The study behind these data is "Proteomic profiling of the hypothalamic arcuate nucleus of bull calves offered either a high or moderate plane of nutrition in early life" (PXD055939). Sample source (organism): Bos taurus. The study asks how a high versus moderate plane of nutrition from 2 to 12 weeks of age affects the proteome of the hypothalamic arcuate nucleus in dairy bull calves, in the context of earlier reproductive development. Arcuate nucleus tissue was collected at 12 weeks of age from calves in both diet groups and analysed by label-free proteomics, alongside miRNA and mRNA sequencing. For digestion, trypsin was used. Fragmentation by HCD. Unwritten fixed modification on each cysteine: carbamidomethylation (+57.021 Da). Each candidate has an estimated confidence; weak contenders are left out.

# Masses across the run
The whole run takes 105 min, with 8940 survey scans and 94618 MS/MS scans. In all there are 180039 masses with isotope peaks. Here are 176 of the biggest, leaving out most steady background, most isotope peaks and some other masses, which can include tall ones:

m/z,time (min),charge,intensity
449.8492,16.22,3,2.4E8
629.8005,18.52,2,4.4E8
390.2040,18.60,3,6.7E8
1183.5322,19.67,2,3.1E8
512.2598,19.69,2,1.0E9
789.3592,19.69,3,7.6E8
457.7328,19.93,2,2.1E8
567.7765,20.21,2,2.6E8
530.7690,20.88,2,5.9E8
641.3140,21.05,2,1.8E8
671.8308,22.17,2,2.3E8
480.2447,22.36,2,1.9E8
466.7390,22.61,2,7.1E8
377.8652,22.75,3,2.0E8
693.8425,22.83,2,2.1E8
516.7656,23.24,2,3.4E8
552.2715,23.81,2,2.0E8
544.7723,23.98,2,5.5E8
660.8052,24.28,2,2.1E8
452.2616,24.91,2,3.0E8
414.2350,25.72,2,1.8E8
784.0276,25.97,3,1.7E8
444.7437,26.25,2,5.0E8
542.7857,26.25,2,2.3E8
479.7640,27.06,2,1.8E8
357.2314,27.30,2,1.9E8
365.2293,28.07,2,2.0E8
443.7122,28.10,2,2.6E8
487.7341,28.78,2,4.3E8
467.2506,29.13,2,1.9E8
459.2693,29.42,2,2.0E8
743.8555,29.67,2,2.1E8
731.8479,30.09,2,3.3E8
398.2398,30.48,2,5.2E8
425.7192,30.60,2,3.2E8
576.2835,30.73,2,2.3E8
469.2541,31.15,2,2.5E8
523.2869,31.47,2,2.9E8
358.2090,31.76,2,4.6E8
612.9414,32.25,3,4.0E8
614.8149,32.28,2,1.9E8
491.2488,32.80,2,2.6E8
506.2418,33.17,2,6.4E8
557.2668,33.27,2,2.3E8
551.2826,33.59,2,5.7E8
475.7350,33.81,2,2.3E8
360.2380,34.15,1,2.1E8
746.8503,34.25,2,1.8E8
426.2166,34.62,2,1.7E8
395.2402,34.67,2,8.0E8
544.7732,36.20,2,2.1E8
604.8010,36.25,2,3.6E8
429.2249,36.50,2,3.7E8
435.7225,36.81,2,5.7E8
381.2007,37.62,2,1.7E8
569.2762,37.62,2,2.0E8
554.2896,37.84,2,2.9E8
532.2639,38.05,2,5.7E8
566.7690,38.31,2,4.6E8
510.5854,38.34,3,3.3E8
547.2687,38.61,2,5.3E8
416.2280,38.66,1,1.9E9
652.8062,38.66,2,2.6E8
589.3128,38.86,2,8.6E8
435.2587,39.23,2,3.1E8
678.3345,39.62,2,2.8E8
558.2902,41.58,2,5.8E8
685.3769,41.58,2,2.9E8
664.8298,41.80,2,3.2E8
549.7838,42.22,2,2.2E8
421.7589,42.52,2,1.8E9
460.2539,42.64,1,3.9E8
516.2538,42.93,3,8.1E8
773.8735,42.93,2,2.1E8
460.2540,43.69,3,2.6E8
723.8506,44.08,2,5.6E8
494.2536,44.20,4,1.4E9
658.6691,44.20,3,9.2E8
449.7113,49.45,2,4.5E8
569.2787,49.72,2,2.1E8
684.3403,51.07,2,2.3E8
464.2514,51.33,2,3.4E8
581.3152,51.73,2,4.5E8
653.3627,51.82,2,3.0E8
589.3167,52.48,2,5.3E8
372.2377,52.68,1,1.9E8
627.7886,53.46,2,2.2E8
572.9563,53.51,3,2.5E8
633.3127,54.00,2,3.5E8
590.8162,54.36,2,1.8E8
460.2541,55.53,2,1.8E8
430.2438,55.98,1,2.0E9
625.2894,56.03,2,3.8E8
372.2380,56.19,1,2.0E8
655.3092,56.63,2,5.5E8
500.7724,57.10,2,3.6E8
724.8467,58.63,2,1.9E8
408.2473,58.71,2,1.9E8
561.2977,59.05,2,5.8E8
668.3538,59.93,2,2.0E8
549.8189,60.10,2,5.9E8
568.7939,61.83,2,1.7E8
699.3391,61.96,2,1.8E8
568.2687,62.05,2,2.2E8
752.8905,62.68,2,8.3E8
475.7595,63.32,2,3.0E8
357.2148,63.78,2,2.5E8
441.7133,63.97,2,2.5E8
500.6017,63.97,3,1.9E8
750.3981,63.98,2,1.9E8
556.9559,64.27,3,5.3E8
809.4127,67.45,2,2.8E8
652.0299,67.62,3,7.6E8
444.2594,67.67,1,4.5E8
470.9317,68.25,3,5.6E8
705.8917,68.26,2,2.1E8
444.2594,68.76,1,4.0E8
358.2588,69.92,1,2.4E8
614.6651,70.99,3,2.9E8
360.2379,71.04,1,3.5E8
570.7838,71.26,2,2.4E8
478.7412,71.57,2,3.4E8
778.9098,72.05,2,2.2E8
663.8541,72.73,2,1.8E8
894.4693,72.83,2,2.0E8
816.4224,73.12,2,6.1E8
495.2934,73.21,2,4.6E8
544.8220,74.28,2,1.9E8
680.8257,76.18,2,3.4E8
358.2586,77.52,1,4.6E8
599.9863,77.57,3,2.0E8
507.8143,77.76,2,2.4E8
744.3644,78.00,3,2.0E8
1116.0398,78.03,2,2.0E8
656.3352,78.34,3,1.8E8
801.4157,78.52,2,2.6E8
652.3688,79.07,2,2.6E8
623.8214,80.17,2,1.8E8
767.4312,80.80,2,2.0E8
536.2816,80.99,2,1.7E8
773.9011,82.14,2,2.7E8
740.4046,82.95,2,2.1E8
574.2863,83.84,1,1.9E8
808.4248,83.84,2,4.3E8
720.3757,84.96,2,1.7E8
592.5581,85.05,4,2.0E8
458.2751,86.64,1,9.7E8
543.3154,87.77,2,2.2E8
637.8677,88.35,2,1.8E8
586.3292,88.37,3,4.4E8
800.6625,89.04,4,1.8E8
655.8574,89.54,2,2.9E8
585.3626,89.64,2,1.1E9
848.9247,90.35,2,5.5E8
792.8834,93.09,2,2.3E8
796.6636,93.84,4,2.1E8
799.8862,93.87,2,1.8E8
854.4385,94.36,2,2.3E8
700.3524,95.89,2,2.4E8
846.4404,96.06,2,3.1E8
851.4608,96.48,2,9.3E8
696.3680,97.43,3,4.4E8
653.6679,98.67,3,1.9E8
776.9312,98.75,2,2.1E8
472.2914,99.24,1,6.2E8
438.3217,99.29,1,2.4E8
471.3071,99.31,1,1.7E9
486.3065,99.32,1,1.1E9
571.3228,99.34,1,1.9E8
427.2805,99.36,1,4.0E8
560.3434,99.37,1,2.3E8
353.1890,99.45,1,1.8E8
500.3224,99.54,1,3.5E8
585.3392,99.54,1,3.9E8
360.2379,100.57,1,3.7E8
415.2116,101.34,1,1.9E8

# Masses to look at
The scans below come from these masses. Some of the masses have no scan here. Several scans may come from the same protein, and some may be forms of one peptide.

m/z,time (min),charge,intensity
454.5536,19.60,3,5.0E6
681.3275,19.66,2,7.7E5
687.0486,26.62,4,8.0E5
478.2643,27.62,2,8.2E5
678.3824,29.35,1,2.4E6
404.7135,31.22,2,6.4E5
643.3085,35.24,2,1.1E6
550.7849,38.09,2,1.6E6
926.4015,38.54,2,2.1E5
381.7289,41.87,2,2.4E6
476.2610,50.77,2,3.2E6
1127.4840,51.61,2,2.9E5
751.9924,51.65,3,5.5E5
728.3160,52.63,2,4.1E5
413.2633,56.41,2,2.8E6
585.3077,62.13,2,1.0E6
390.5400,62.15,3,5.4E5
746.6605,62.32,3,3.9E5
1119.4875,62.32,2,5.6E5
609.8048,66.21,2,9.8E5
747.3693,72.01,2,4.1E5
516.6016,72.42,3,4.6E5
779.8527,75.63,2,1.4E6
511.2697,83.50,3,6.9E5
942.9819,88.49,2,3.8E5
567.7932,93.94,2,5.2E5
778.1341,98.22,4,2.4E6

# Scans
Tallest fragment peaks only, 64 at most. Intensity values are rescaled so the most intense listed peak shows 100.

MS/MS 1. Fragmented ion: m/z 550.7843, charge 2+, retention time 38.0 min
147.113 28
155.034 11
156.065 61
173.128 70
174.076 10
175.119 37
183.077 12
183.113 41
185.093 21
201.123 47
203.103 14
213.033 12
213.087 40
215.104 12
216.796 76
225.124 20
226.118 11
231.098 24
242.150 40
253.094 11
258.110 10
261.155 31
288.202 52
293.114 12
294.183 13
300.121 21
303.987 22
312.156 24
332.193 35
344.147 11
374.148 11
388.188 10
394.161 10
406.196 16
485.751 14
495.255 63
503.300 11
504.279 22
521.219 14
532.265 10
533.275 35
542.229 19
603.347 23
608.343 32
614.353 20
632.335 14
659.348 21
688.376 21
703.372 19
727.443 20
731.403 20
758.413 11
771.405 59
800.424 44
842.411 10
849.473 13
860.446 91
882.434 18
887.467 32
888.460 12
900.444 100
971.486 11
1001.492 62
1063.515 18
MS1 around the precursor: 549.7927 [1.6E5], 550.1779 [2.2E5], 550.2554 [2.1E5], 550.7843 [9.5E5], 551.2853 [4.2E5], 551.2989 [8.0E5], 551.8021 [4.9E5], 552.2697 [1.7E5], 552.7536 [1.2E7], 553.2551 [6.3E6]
Call: VTEYLYANK
Confidence: 99%
Source protein: Malic enzyme (ME2, A0A3Q1MWG7)
Fragment ions: 147.11 y1, 261.16 y2, 332.19 y3, 495.26 y4, 608.34 y5, 771.41 y6, 900.44 y7, 1001.49 y8, 201.12 b2, 882.43 y7-H2O, 183.11 b2-H2O, 312.16 b3-H2O, 173.13 a2, 388.19 internal-EYL-H2O, 394.16 internal-TEY, 406.20 internal-EYL

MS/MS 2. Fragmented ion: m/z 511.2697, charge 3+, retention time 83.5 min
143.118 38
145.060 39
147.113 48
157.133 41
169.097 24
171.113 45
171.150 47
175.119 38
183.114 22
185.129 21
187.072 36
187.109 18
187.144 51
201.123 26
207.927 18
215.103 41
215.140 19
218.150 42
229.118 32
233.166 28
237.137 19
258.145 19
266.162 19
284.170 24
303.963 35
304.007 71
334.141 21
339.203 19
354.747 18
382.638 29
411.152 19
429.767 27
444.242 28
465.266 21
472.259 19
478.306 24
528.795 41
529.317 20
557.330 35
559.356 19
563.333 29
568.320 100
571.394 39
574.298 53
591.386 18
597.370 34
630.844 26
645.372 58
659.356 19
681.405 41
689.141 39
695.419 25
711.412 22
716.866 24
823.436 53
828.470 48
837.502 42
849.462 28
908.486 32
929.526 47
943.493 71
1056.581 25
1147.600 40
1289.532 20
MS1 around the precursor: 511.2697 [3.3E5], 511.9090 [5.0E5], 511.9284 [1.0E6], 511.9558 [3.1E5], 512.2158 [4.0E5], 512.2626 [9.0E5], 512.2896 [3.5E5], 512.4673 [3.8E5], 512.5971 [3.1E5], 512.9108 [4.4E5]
Call: VDGISMSFHNLLAK
Confidence: 99%
Source protein: AP-3 complex subunit delta-1 (AP3D1, Q865S1)
Fragment ions: 147.11 y1, 218.15 y2, 695.42 y6, 929.53 y8, 465.27 y8^2, 1147.60 y10, 574.30 y10^2, 630.84 y11^2, 659.36 y12^2, 716.87 y13^2, 215.10 b2, 201.12 y2-NH3, 187.11 a2, 258.15 internal-GIS
Probable co-eluting peptide: SGEGFIDFIGQVHK, charge 3, m/z 511.93; its peaks: 145.06 b2, 284.17 y2, 568.32 y5, 681.41 y6, 828.47 y7, 1056.58 y9

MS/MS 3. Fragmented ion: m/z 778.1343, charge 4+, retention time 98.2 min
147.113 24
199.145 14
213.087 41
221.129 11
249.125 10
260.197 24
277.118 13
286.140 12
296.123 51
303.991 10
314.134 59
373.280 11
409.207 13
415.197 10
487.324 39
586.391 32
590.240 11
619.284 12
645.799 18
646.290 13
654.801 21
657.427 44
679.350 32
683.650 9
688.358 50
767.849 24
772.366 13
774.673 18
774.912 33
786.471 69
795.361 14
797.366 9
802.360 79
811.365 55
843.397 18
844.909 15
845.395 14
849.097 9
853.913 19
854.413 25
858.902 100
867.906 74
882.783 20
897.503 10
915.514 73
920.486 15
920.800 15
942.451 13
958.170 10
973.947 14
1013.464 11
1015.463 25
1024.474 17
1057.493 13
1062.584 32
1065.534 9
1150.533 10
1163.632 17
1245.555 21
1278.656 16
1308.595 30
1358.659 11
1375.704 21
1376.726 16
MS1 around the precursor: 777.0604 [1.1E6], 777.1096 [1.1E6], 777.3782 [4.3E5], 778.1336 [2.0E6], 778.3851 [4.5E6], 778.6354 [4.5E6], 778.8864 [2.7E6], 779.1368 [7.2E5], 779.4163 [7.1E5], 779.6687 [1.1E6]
Call: IESHQEAFAHSAPESLPDTFEEAVNILK
Confidence: 99%
Source protein: Malic enzyme (ME2, A0A3Q1MWG7)
Fragment ions: 147.11 y1, 260.20 y2, 373.28 y3, 487.32 y4, 586.39 y5, 657.43 y6, 786.47 y7, 915.51 y8, 1062.58 y9, 1163.63 y10, 1278.66 y11, 1375.70 y12, 688.36 y12^2, 795.36 b7, 1013.46 b9, 1150.53 b10, 619.28 b11^2, 1308.60 b12, 654.80 b12^2, 767.85 b14^2, 811.37 b15^2, 867.91 b16^2, 973.95 b18^2, 1024.47 b19^2, 897.50 y8-H2O, 679.35 y12-H2O^2, 645.80 b12-H2O^2, 646.29 b12-NH3^2, 802.36 b15-H2O^2, 858.90 b16-H2O^2, 1015.46 b19-H2O^2, 213.09 internal-PD, 221.13 internal-TF-CO, 249.13 internal-TF, 277.12 internal-FE, 296.12 internal-PES-H2O, 314.13 internal-PES

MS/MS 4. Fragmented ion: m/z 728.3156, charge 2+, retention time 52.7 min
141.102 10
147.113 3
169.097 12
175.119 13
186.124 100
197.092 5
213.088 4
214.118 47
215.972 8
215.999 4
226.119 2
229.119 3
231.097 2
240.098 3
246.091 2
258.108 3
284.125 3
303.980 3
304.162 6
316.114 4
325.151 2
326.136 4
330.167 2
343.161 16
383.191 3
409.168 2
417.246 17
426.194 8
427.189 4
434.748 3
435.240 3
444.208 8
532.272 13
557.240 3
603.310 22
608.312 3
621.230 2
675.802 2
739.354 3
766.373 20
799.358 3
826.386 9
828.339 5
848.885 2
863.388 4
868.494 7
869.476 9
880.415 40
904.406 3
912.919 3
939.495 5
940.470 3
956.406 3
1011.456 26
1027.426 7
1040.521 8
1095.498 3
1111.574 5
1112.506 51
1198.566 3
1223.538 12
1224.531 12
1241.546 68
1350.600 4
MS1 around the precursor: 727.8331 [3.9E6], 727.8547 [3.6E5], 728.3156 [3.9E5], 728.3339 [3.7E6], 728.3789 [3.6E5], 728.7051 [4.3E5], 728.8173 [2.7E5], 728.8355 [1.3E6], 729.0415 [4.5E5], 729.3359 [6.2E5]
Call: EGEIAQFCCDVK
Confidence: 90%
Source protein: peptidylprolyl isomerase (AIP, Q3SZ99)
Fragment ions: 147.11 y1, 828.34 y6, 956.41 y7, 1027.43 y8, 316.11 b3
Probable co-eluting peptide: NVETMNYADIER, charge 2, m/z 727.83; its peaks: 175.12 y1, 214.12 b2, 304.16 y2, 343.16 b3, 417.25 y3, 444.21 b4, 532.27 y4, 603.31 y5, 766.37 y6, 880.42 y7, 1011.46 y8, 1112.51 y9, 1241.55 y10

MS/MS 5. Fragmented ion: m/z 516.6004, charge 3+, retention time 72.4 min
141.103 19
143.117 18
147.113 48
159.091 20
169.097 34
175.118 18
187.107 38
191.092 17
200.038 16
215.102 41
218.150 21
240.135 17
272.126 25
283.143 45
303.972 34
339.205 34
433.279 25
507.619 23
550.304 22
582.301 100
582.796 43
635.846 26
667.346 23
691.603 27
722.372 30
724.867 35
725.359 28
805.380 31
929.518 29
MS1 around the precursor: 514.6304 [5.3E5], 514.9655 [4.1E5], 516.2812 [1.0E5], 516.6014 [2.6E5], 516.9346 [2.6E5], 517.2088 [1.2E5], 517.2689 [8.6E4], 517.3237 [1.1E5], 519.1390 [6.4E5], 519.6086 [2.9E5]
Compared with scan 2, this peptide measures about 15.99 Da heavier. The peaks in common include scan 2's b2, y1, y2 and y8. Moved by the same mass, divided by the ion's charge: scan 2's y10^2 to 582.30, y12^2 to 667.35, y13^2 to 724.87.
Call: VDGISM(+15.99)SFHNLLAK
Confidence: 99%
Source protein: AP-3 complex subunit delta-1 (AP3D1, Q865S1)
Fragment ions: 147.11 y1, 218.15 y2, 929.52 y8, 582.30 y10^2, 667.35 y12^2, 724.87 y13^2, 215.10 b2, 272.13 b3, 187.11 a2

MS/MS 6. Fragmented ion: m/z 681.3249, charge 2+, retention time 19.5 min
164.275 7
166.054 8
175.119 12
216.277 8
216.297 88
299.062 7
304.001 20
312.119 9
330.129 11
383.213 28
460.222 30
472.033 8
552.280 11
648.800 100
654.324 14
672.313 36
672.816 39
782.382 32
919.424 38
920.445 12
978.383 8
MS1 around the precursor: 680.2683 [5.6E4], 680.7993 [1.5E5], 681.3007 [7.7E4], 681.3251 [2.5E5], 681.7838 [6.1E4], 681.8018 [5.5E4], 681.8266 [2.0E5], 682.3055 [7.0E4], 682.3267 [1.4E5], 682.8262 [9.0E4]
Call: EEALHQSTYQR
Confidence: 99%
Source protein: Solute carrier family 7 member 14 (SLC7A14, A0JNI9)
Fragment ions: 175.12 y1, 654.32 y5, 782.38 y6, 919.42 y7, 460.22 y7^2, 552.28 y9^2, 330.13 b3, 312.12 b3-H2O, 672.31 precursor-H2O^2, 672.82 precursor-NH3^2

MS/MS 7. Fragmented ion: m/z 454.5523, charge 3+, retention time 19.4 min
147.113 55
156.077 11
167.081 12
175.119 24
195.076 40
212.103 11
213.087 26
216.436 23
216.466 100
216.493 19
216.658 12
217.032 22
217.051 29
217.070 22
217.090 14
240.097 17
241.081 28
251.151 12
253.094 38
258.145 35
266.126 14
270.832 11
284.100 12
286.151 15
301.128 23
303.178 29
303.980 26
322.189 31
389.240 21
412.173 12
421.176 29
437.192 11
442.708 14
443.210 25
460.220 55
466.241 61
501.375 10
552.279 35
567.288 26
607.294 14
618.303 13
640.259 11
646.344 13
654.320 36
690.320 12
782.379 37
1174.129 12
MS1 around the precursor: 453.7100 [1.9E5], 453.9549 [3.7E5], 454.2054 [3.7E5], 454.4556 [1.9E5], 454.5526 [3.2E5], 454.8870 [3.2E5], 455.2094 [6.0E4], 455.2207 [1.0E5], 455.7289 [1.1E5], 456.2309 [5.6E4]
Same neutral mass as scan 6, in a different charge state and at about the same time. The peaks in common include that scan's y1, y5, y6, y7^2 and y9^2.
Call: EEALHQSTYQR
Confidence: 99%
Source protein: Solute carrier family 7 member 14 (SLC7A14, A0JNI9)
Fragment ions: 175.12 y1, 303.18 y2, 466.24 y3, 567.29 y4, 654.32 y5, 782.38 y6, 460.22 y7^2, 552.28 y9^2, 443.21 b4, 286.15 y2-NH3, 241.08 b2-H2O, 690.32 b6-H2O, 322.19 internal-ALH

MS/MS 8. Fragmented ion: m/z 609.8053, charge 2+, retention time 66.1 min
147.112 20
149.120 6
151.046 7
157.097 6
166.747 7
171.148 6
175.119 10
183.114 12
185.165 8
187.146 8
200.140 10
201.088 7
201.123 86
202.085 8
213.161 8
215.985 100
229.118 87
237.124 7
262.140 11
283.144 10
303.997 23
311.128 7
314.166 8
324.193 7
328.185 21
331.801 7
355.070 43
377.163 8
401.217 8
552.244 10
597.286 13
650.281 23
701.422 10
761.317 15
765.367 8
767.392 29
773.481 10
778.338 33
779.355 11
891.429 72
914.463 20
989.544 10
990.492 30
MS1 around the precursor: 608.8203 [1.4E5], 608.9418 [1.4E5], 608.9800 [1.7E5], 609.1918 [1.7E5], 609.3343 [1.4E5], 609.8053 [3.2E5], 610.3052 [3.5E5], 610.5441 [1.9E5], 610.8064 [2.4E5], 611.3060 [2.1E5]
Call: DLVLQCLDDK
Confidence: 99%
Source protein: AP-3 complex subunit delta-1 (AP3D1, Q865S1)
Fragment ions: 147.11 y1, 262.14 y2, 377.16 y3, 650.28 y5, 778.34 y6, 891.43 y7, 990.49 y8, 229.12 b2, 328.19 b3, 761.32 y6-NH3, 201.12 a2, 185.17 internal-LV-CO, 213.16 internal-LV

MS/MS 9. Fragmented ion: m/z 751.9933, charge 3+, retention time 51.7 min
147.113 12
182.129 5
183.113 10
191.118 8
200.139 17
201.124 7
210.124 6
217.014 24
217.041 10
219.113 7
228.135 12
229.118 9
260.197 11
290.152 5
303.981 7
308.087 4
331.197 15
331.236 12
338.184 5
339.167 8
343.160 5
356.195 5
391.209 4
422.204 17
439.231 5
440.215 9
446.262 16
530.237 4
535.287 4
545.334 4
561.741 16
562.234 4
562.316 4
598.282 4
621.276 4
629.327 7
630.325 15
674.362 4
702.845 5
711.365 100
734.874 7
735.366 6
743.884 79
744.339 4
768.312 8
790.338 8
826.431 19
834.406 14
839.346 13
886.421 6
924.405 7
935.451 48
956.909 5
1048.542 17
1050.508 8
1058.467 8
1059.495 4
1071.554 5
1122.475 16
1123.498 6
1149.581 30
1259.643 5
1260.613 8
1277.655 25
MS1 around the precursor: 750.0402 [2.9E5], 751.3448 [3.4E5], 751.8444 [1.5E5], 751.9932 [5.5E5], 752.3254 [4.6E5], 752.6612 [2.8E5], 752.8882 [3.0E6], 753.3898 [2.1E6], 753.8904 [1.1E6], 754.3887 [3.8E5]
Call: VENPGTYQQDPWAM(+15.99)TDEEK
Confidence: 99%
Source protein: peptidylprolyl isomerase (AIP, Q3SZ99)
Fragment ions: 147.11 y1, 621.28 y5, 768.31 y6, 839.35 y7, 1122.48 y9, 561.74 y9^2, 229.12 b2, 343.16 b3, 440.22 b4, 598.28 b6, 422.20 b4-H2O, 201.12 a2
Probable co-eluting peptide: QVQTLTCEVDALK, charge 2, m/z 752.89; its peaks: 228.14 b2, 260.20 y2, 331.24 y3, 356.20 b3, 446.26 y4, 834.41 y7, 935.45 y8, 1149.58 y10

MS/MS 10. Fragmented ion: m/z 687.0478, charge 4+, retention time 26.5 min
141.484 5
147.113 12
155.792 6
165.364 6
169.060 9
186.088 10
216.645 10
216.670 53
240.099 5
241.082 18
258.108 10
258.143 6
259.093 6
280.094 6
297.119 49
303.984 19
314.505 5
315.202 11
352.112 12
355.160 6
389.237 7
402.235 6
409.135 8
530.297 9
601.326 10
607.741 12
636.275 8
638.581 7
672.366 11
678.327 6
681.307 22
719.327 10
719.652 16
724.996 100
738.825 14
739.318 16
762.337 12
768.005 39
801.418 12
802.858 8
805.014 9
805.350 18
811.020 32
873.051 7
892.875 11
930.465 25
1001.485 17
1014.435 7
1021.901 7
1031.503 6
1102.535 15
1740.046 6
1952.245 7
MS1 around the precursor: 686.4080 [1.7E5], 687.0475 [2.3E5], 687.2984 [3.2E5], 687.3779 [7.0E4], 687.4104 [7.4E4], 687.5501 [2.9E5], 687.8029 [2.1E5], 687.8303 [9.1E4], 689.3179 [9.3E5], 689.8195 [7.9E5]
Call: EGQEEPRGEEQDAEEDREQDLEK
Confidence: 90%
Source protein: AP-3 complex subunit delta-1 (AP3D1, Q865S1)
Fragment ions: 147.11 y1, 389.24 y3, 681.31 y11^2, 738.83 y12^2, 802.86 y13^2, 725.00 y18^3, 768.01 y19^3, 811.02 y20^3, 258.14 y2-H2O, 169.06 b2-H2O, 297.12 b3-H2O
Probable co-eluting peptide: GDVTAEEAAGASPAK, charge 2, m/z 687.33; its peaks: 315.20 y3, 402.24 y4, 601.33 y7, 672.37 y8, 1001.49 y11, 1102.54 y12

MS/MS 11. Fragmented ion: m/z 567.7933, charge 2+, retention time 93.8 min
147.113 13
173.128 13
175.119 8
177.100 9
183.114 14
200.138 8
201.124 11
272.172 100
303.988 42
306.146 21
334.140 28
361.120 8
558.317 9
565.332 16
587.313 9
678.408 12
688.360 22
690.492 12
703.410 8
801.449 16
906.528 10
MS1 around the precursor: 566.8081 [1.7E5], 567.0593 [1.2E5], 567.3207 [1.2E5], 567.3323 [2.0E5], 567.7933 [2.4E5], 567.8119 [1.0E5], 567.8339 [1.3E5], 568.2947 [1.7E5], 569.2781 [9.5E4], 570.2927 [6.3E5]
Call: (+42.01)-SGFLTSLDPR
Confidence: 99%
Source protein: Solute carrier family 7 member 14 (SLC7A14, A0JNI9)
Fragment ions: 175.12 y1, 272.17 y2, 587.31 y5, 688.36 y6, 801.45 y7, 334.14 b3, 306.15 a3, 173.13 internal-SL-CO, 183.11 internal-SL-H2O, 201.12 internal-SL

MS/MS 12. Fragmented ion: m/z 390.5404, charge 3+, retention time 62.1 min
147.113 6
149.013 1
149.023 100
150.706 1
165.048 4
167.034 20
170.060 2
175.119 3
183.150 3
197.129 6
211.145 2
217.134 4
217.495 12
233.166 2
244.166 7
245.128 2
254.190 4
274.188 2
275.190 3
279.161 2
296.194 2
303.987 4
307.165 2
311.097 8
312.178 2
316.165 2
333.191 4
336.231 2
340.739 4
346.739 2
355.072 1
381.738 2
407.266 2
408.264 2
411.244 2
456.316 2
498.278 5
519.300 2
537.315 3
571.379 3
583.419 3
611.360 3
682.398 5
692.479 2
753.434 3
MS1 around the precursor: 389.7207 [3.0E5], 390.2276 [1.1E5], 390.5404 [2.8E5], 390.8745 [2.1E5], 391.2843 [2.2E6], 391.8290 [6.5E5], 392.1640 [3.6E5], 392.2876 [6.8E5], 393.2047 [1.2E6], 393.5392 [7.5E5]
Call: GDPFAALSVHR
Confidence: 90%
Source protein: a variant or close relative of N-terminal kinase-like protein (SCYL1, A6QLH6)
Fragment ions: 175.12 y1, 312.18 y2, 411.24 y3, 498.28 y4, 611.36 y5, 682.40 y6, 753.43 y7, 333.19 y6-NH3^2

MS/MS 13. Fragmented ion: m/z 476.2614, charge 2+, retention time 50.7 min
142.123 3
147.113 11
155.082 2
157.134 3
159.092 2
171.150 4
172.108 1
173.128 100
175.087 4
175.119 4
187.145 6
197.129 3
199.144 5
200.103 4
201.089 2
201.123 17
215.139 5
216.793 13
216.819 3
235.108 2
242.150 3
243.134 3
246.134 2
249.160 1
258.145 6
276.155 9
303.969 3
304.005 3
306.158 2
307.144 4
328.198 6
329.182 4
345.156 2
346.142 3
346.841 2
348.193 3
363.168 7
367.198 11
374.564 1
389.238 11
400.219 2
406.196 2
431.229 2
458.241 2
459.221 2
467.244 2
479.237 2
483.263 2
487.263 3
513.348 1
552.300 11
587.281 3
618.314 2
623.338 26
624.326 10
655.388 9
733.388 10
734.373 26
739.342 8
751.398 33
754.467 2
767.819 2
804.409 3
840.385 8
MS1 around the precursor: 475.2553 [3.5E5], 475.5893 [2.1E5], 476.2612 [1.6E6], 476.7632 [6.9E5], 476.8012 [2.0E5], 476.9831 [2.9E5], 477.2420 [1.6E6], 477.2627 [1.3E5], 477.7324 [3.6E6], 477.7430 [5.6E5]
Call: SLQAYLEK
Confidence: 99%
Source protein: Enoyl-CoA delta isomerase 1, mitochondrial (DCI, Q2NL38)
Fragment ions: 147.11 y1, 276.16 y2, 389.24 y3, 552.30 y4, 623.34 y5, 751.40 y6, 201.12 b2, 329.18 b3, 400.22 b4, 258.15 y2-H2O, 733.39 y6-H2O, 734.37 y6-NH3, 367.20 y6-H2O^2, 173.13 a2, 172.11 internal-QA-CO, 200.10 internal-QA, 215.14 internal-LE-CO, 235.11 internal-AY, 242.15 internal-LQ, 243.13 internal-LE, 348.19 internal-AYL, 363.17 internal-QAY, 406.20 internal-YLE

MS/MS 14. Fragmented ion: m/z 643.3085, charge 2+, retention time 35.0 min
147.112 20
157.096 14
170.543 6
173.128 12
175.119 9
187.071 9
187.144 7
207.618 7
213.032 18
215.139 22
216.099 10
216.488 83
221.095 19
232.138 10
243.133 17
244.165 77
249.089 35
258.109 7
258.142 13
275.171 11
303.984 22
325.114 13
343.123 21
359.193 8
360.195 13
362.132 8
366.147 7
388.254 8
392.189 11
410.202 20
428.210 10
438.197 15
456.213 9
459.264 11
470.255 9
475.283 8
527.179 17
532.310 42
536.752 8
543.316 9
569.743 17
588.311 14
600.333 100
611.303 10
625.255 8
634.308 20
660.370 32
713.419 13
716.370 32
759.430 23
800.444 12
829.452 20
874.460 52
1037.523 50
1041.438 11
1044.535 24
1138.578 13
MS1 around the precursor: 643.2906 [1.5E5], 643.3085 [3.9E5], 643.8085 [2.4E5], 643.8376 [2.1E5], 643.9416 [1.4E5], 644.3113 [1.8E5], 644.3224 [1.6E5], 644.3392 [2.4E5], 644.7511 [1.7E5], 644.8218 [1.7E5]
Call: M(+15.99)TYDVQGSLQK
Confidence: 99%
Source protein: AP-3 complex subunit delta-1 (AP3D1, Q865S1)
Fragment ions: 147.11 y1, 275.17 y2, 388.25 y3, 475.28 y4, 532.31 y5, 660.37 y6, 759.43 y7, 874.46 y8, 1037.52 y9, 1138.58 y10, 249.09 b2, 527.18 b4, 258.14 y2-NH3, 221.10 a2, 611.30 precursor-CH4SO^2

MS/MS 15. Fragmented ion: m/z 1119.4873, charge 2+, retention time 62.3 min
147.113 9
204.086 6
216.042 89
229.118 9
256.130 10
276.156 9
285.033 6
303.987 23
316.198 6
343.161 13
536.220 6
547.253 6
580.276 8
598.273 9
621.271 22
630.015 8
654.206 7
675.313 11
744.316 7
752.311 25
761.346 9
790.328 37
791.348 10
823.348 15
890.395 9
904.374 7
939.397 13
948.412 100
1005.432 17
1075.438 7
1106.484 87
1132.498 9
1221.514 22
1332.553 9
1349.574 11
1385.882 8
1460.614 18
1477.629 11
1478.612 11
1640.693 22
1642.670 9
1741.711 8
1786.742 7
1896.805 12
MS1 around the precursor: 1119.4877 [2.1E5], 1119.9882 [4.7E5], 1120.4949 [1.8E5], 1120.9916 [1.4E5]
Against scan 9, this peptide measures about 16.00 Da lighter. The peaks in common include that scan's b2, b3, y1 and y5. Moved by the same mass: that scan's y6 to 752.31, y7 to 823.35, y9 to 1106.48.
Call: VENPGTYQQDPWAMTDEEK
Confidence: 99%
Source protein: peptidylprolyl isomerase (AIP, Q3SZ99)
Fragment ions: 147.11 y1, 276.16 y2, 621.27 y5, 752.31 y6, 823.35 y7, 1106.48 y9, 1221.51 y10, 1349.57 y11, 1477.63 y12, 1640.69 y13, 948.41 y16^2, 1005.43 y17^2, 229.12 b2, 343.16 b3, 761.35 b7, 1132.50 b10, 1332.55 y11-NH3, 1460.61 y12-NH3, 939.40 y16-H2O^2, 580.28 b6-H2O, 744.32 b7-NH3, 256.13 internal-PGT, 547.25 internal-PGTYQ, 675.31 internal-PGTYQQ

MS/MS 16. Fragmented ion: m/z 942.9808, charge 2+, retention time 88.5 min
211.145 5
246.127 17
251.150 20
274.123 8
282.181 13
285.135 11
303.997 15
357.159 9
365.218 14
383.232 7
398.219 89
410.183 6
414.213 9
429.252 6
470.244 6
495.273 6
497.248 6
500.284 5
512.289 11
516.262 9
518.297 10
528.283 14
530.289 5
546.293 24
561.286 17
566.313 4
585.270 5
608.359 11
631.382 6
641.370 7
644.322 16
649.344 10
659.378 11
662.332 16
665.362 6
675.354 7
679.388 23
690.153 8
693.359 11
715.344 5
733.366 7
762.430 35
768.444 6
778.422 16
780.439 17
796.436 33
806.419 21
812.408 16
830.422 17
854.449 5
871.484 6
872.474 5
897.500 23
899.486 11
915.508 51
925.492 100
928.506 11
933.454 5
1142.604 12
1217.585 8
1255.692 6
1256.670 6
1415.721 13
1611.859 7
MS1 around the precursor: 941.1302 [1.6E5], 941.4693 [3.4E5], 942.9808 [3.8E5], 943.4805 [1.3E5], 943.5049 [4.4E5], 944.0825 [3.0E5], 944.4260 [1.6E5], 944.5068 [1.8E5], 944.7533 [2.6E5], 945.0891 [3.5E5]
Call: CLPVCIDVGTDNPALLK
Confidence: 90%
Source protein: Malic enzyme (ME2, A0A3Q1MWG7)
Fragment ions: 871.48 y8, 928.51 y9, 1142.60 y11, 1255.69 y12, 1415.72 y13, 1611.86 y15, 806.42 y15^2, 274.12 b2, 470.24 b4, 854.45 y8-NH3, 246.13 a2

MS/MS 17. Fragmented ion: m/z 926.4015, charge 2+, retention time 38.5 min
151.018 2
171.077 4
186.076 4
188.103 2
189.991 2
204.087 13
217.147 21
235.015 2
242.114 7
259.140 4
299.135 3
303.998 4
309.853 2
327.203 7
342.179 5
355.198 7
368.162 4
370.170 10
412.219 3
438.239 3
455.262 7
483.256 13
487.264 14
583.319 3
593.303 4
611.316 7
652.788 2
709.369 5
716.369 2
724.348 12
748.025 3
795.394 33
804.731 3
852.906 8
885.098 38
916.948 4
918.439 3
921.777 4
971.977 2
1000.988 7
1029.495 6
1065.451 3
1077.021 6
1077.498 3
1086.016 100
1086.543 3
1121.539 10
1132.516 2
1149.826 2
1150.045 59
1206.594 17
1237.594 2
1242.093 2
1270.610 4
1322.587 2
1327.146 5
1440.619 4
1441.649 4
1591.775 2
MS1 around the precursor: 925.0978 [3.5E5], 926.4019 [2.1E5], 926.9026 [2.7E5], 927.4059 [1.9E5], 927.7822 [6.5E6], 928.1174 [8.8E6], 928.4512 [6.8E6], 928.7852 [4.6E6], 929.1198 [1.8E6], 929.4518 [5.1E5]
Call: GFYYQQM(+15.99)SDTQPNTR
Confidence: 90%
Source protein: Solute carrier family 7 member 14 (SLC7A14, A0JNI9)
Fragment ions: 487.26 y4, 716.37 y6, 918.44 y8, 1065.45 y9, 368.16 b3, 259.14 y2-NH3, 652.79 y11-NH3^2

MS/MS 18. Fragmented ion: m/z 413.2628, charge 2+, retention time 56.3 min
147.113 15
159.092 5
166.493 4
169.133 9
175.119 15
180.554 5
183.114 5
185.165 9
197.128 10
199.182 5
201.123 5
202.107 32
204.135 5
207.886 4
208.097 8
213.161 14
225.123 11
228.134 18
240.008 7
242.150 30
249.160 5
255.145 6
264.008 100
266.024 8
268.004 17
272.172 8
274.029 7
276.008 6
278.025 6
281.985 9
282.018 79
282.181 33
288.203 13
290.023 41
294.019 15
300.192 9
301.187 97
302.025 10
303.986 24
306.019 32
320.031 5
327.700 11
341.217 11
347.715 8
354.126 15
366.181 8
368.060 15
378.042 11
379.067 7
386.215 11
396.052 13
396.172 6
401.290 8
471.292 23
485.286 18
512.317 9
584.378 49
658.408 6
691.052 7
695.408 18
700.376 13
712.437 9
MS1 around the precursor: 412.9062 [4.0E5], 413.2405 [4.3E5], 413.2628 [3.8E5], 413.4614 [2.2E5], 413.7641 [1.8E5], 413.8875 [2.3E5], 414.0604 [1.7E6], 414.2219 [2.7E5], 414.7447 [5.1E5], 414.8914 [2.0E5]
Call: IQLGLPGK
Confidence: 99%
Source protein: Solute carrier family 7 member 14 (SLC7A14, A0JNI9)
Fragment ions: 147.11 y1, 204.14 y2, 301.19 y3, 471.29 y5, 584.38 y6, 712.44 y7, 242.15 b2, 695.41 y7-NH3, 225.12 b2-NH3
Probable co-eluting peptide: LNIPVSQVNPR, charge 3, m/z 412.91; its peaks: 175.12 y1, 228.13 b2, 272.17 y2, 341.22 b3, 386.22 y3, 485.29 y4, 700.38 y6

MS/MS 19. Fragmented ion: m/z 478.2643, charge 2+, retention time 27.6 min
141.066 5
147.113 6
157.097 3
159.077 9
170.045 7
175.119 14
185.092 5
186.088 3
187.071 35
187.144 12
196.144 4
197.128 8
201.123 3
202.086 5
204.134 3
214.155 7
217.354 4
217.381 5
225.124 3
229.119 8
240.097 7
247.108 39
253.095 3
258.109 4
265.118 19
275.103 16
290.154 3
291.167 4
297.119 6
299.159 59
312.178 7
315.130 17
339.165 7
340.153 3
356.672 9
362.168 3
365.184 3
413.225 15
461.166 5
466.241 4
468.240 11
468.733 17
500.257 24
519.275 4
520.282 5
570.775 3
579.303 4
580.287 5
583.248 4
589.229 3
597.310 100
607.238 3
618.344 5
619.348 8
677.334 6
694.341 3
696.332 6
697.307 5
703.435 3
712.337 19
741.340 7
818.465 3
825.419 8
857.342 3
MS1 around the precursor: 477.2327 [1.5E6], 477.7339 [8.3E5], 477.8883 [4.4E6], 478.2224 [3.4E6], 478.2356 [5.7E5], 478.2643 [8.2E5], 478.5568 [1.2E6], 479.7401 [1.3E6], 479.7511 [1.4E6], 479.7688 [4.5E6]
Call: HDGTTALLK
Confidence: 90%
Source protein: Ankyrin repeat domain 29 (ANKRD29, A0AAA9RXZ8)
Fragment ions: 147.11 y1, 703.44 y7, 818.47 y8, 253.10 b2, 583.25 b6, 696.33 b7
Probable co-eluting peptide: EYGEQIDPSTHR, charge 3, m/z 477.89; its peaks: 175.12 y1, 312.18 y2, 413.23 y3, 500.26 y4, 597.31 y5, 607.24 b5, 712.34 y6, 825.42 y7

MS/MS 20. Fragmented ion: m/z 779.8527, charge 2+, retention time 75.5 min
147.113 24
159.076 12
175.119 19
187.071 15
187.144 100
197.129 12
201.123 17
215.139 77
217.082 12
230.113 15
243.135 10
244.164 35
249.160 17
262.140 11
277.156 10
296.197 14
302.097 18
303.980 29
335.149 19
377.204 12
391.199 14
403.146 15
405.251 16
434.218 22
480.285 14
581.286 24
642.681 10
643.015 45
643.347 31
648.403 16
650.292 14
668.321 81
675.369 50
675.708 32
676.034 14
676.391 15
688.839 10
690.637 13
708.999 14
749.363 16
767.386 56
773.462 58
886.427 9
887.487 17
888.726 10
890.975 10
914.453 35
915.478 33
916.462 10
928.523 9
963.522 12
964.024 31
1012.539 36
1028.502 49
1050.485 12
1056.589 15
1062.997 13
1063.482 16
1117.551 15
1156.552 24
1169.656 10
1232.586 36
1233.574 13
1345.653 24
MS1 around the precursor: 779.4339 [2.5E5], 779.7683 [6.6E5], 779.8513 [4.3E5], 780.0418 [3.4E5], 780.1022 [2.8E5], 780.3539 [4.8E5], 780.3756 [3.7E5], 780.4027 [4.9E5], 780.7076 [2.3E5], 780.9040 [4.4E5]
Call: DADTQNFVSFVCR
Confidence: 99%
Source protein: Enoyl-CoA delta isomerase 1, mitochondrial (DCI, Q2NL38)
Fragment ions: 175.12 y1, 335.15 y2, 434.22 y3, 581.29 y4, 668.32 y5, 767.39 y6, 914.45 y7, 1028.50 y8, 1156.55 y9, 187.07 b2, 302.10 b3, 403.15 b4, 159.08 a2

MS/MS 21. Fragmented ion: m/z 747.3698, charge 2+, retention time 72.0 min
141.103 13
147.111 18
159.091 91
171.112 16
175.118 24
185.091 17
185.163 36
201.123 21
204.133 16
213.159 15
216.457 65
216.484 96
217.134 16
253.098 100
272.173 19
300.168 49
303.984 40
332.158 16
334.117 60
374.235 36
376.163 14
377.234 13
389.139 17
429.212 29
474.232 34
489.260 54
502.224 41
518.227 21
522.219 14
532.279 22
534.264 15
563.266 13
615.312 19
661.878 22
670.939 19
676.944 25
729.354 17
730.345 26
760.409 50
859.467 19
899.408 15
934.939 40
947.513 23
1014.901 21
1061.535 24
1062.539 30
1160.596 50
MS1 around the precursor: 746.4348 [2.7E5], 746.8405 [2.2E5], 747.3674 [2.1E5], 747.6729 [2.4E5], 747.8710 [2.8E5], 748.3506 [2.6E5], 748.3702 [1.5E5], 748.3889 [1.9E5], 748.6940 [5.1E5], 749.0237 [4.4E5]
Call: WM(+15.99)VDSVGTLN(+0.98)GLGK
Confidence: 95%
Source protein: Solute carrier family 7 member 14 (SLC7A14, A0JNI9)
Fragment ions: 147.11 y1, 204.13 y2, 374.24 y4, 489.26 y5, 760.41 y8, 859.47 y9, 1061.54 y11, 1160.60 y12, 334.12 b2, 159.09 immonium W, 1062.54 y11 isotope

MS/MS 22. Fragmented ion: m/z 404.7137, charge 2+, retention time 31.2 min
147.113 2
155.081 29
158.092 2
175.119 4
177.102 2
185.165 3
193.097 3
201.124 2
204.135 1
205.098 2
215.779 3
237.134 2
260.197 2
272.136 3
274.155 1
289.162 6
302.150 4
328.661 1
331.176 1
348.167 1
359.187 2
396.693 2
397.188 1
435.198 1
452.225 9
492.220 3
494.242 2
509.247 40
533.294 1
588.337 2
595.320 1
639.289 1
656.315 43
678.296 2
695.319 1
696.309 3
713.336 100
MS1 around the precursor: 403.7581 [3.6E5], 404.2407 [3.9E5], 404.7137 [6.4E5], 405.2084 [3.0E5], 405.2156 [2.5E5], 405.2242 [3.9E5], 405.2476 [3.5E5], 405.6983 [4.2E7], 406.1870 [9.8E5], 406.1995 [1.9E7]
Call: GYNDVIK
Confidence: 50%
Source protein: Ankyrin repeat domain 29 (ANKRD29, A0AAA9RXZ8), if the peptide is right
Fragment ions: 147.11 y1, 260.20 y2, 588.34 y5, 193.10 a2

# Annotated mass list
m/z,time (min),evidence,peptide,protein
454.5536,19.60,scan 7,EEALHQSTYQR,SLC7A14
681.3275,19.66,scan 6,EEALHQSTYQR,SLC7A14
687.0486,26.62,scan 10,EGQEEPRGEEQDAEEDREQDLEK,AP3D1
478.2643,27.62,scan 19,HDGTTALLK,ANKRD29
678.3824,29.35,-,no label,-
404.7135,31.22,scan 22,GYNDVIK (uncertain),"ANKRD29, if the peptide is right"
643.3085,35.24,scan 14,M(+15.99)TYDVQGSLQK,AP3D1
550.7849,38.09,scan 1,VTEYLYANK,ME2
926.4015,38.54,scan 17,GFYYQQM(+15.99)SDTQPNTR,SLC7A14
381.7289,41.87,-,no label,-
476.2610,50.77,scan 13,SLQAYLEK,DCI
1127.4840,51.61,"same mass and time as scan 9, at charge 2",VENPGTYQQDPWAM(+15.99)TDEEK,AIP
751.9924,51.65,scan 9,VENPGTYQQDPWAM(+15.99)TDEEK,AIP
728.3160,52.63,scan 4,EGEIAQFCCDVK,AIP
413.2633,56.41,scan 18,IQLGLPGK,SLC7A14
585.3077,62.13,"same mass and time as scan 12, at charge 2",GDPFAALSVHR,a variant or close relative of SCYL1
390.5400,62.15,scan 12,GDPFAALSVHR,a variant or close relative of SCYL1
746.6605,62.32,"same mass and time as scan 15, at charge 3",VENPGTYQQDPWAMTDEEK,AIP
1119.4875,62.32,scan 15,VENPGTYQQDPWAMTDEEK,AIP
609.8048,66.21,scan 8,DLVLQCLDDK,AP3D1
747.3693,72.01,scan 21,WM(+15.99)VDSVGTLN(+0.98)GLGK,SLC7A14
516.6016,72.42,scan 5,VDGISM(+15.99)SFHNLLAK,AP3D1
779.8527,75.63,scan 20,DADTQNFVSFVCR,DCI
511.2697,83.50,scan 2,VDGISMSFHNLLAK,AP3D1
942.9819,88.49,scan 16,CLPVCIDVGTDNPALLK,ME2
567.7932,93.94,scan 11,(+42.01)-SGFLTSLDPR,SLC7A14
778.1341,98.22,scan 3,IESHQEAFAHSAPESLPDTFEEAVNILK,ME2

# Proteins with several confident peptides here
- Scans 1, 3 and 16: 3 peptides of Malic enzyme (ME2, A0A3Q1MWG7). These scans cover residues 235-251, 395-422 and 567-575 of its 621 residues.
- Scans 2, 5, 8, 10 and 14: 4 peptides of AP-3 complex subunit delta-1 (AP3D1, Q865S1). These scans cover residues 343-352, 899-921, 987-997 and 1128-1141 of its 1207 residues.
- Scans 4, 9 and 15: 2 peptides of peptidylprolyl isomerase (AIP, Q3SZ99). These scans cover residues 82-93 and 157-175 of its 330 residues.
- Scans 6, 7, 11, 17, 18 and 21: 5 peptides of Solute carrier family 7 member 14 (SLC7A14, A0JNI9). These scans cover residues 2-11, 169-182, 546-553, 685-695 and 728-742 of its 771 residues.
- Scans 13 and 20: 2 peptides of Enoyl-CoA delta isomerase 1, mitochondrial (DCI, Q2NL38). These scans cover residues 272-284 and 290-297 of its 303 residues.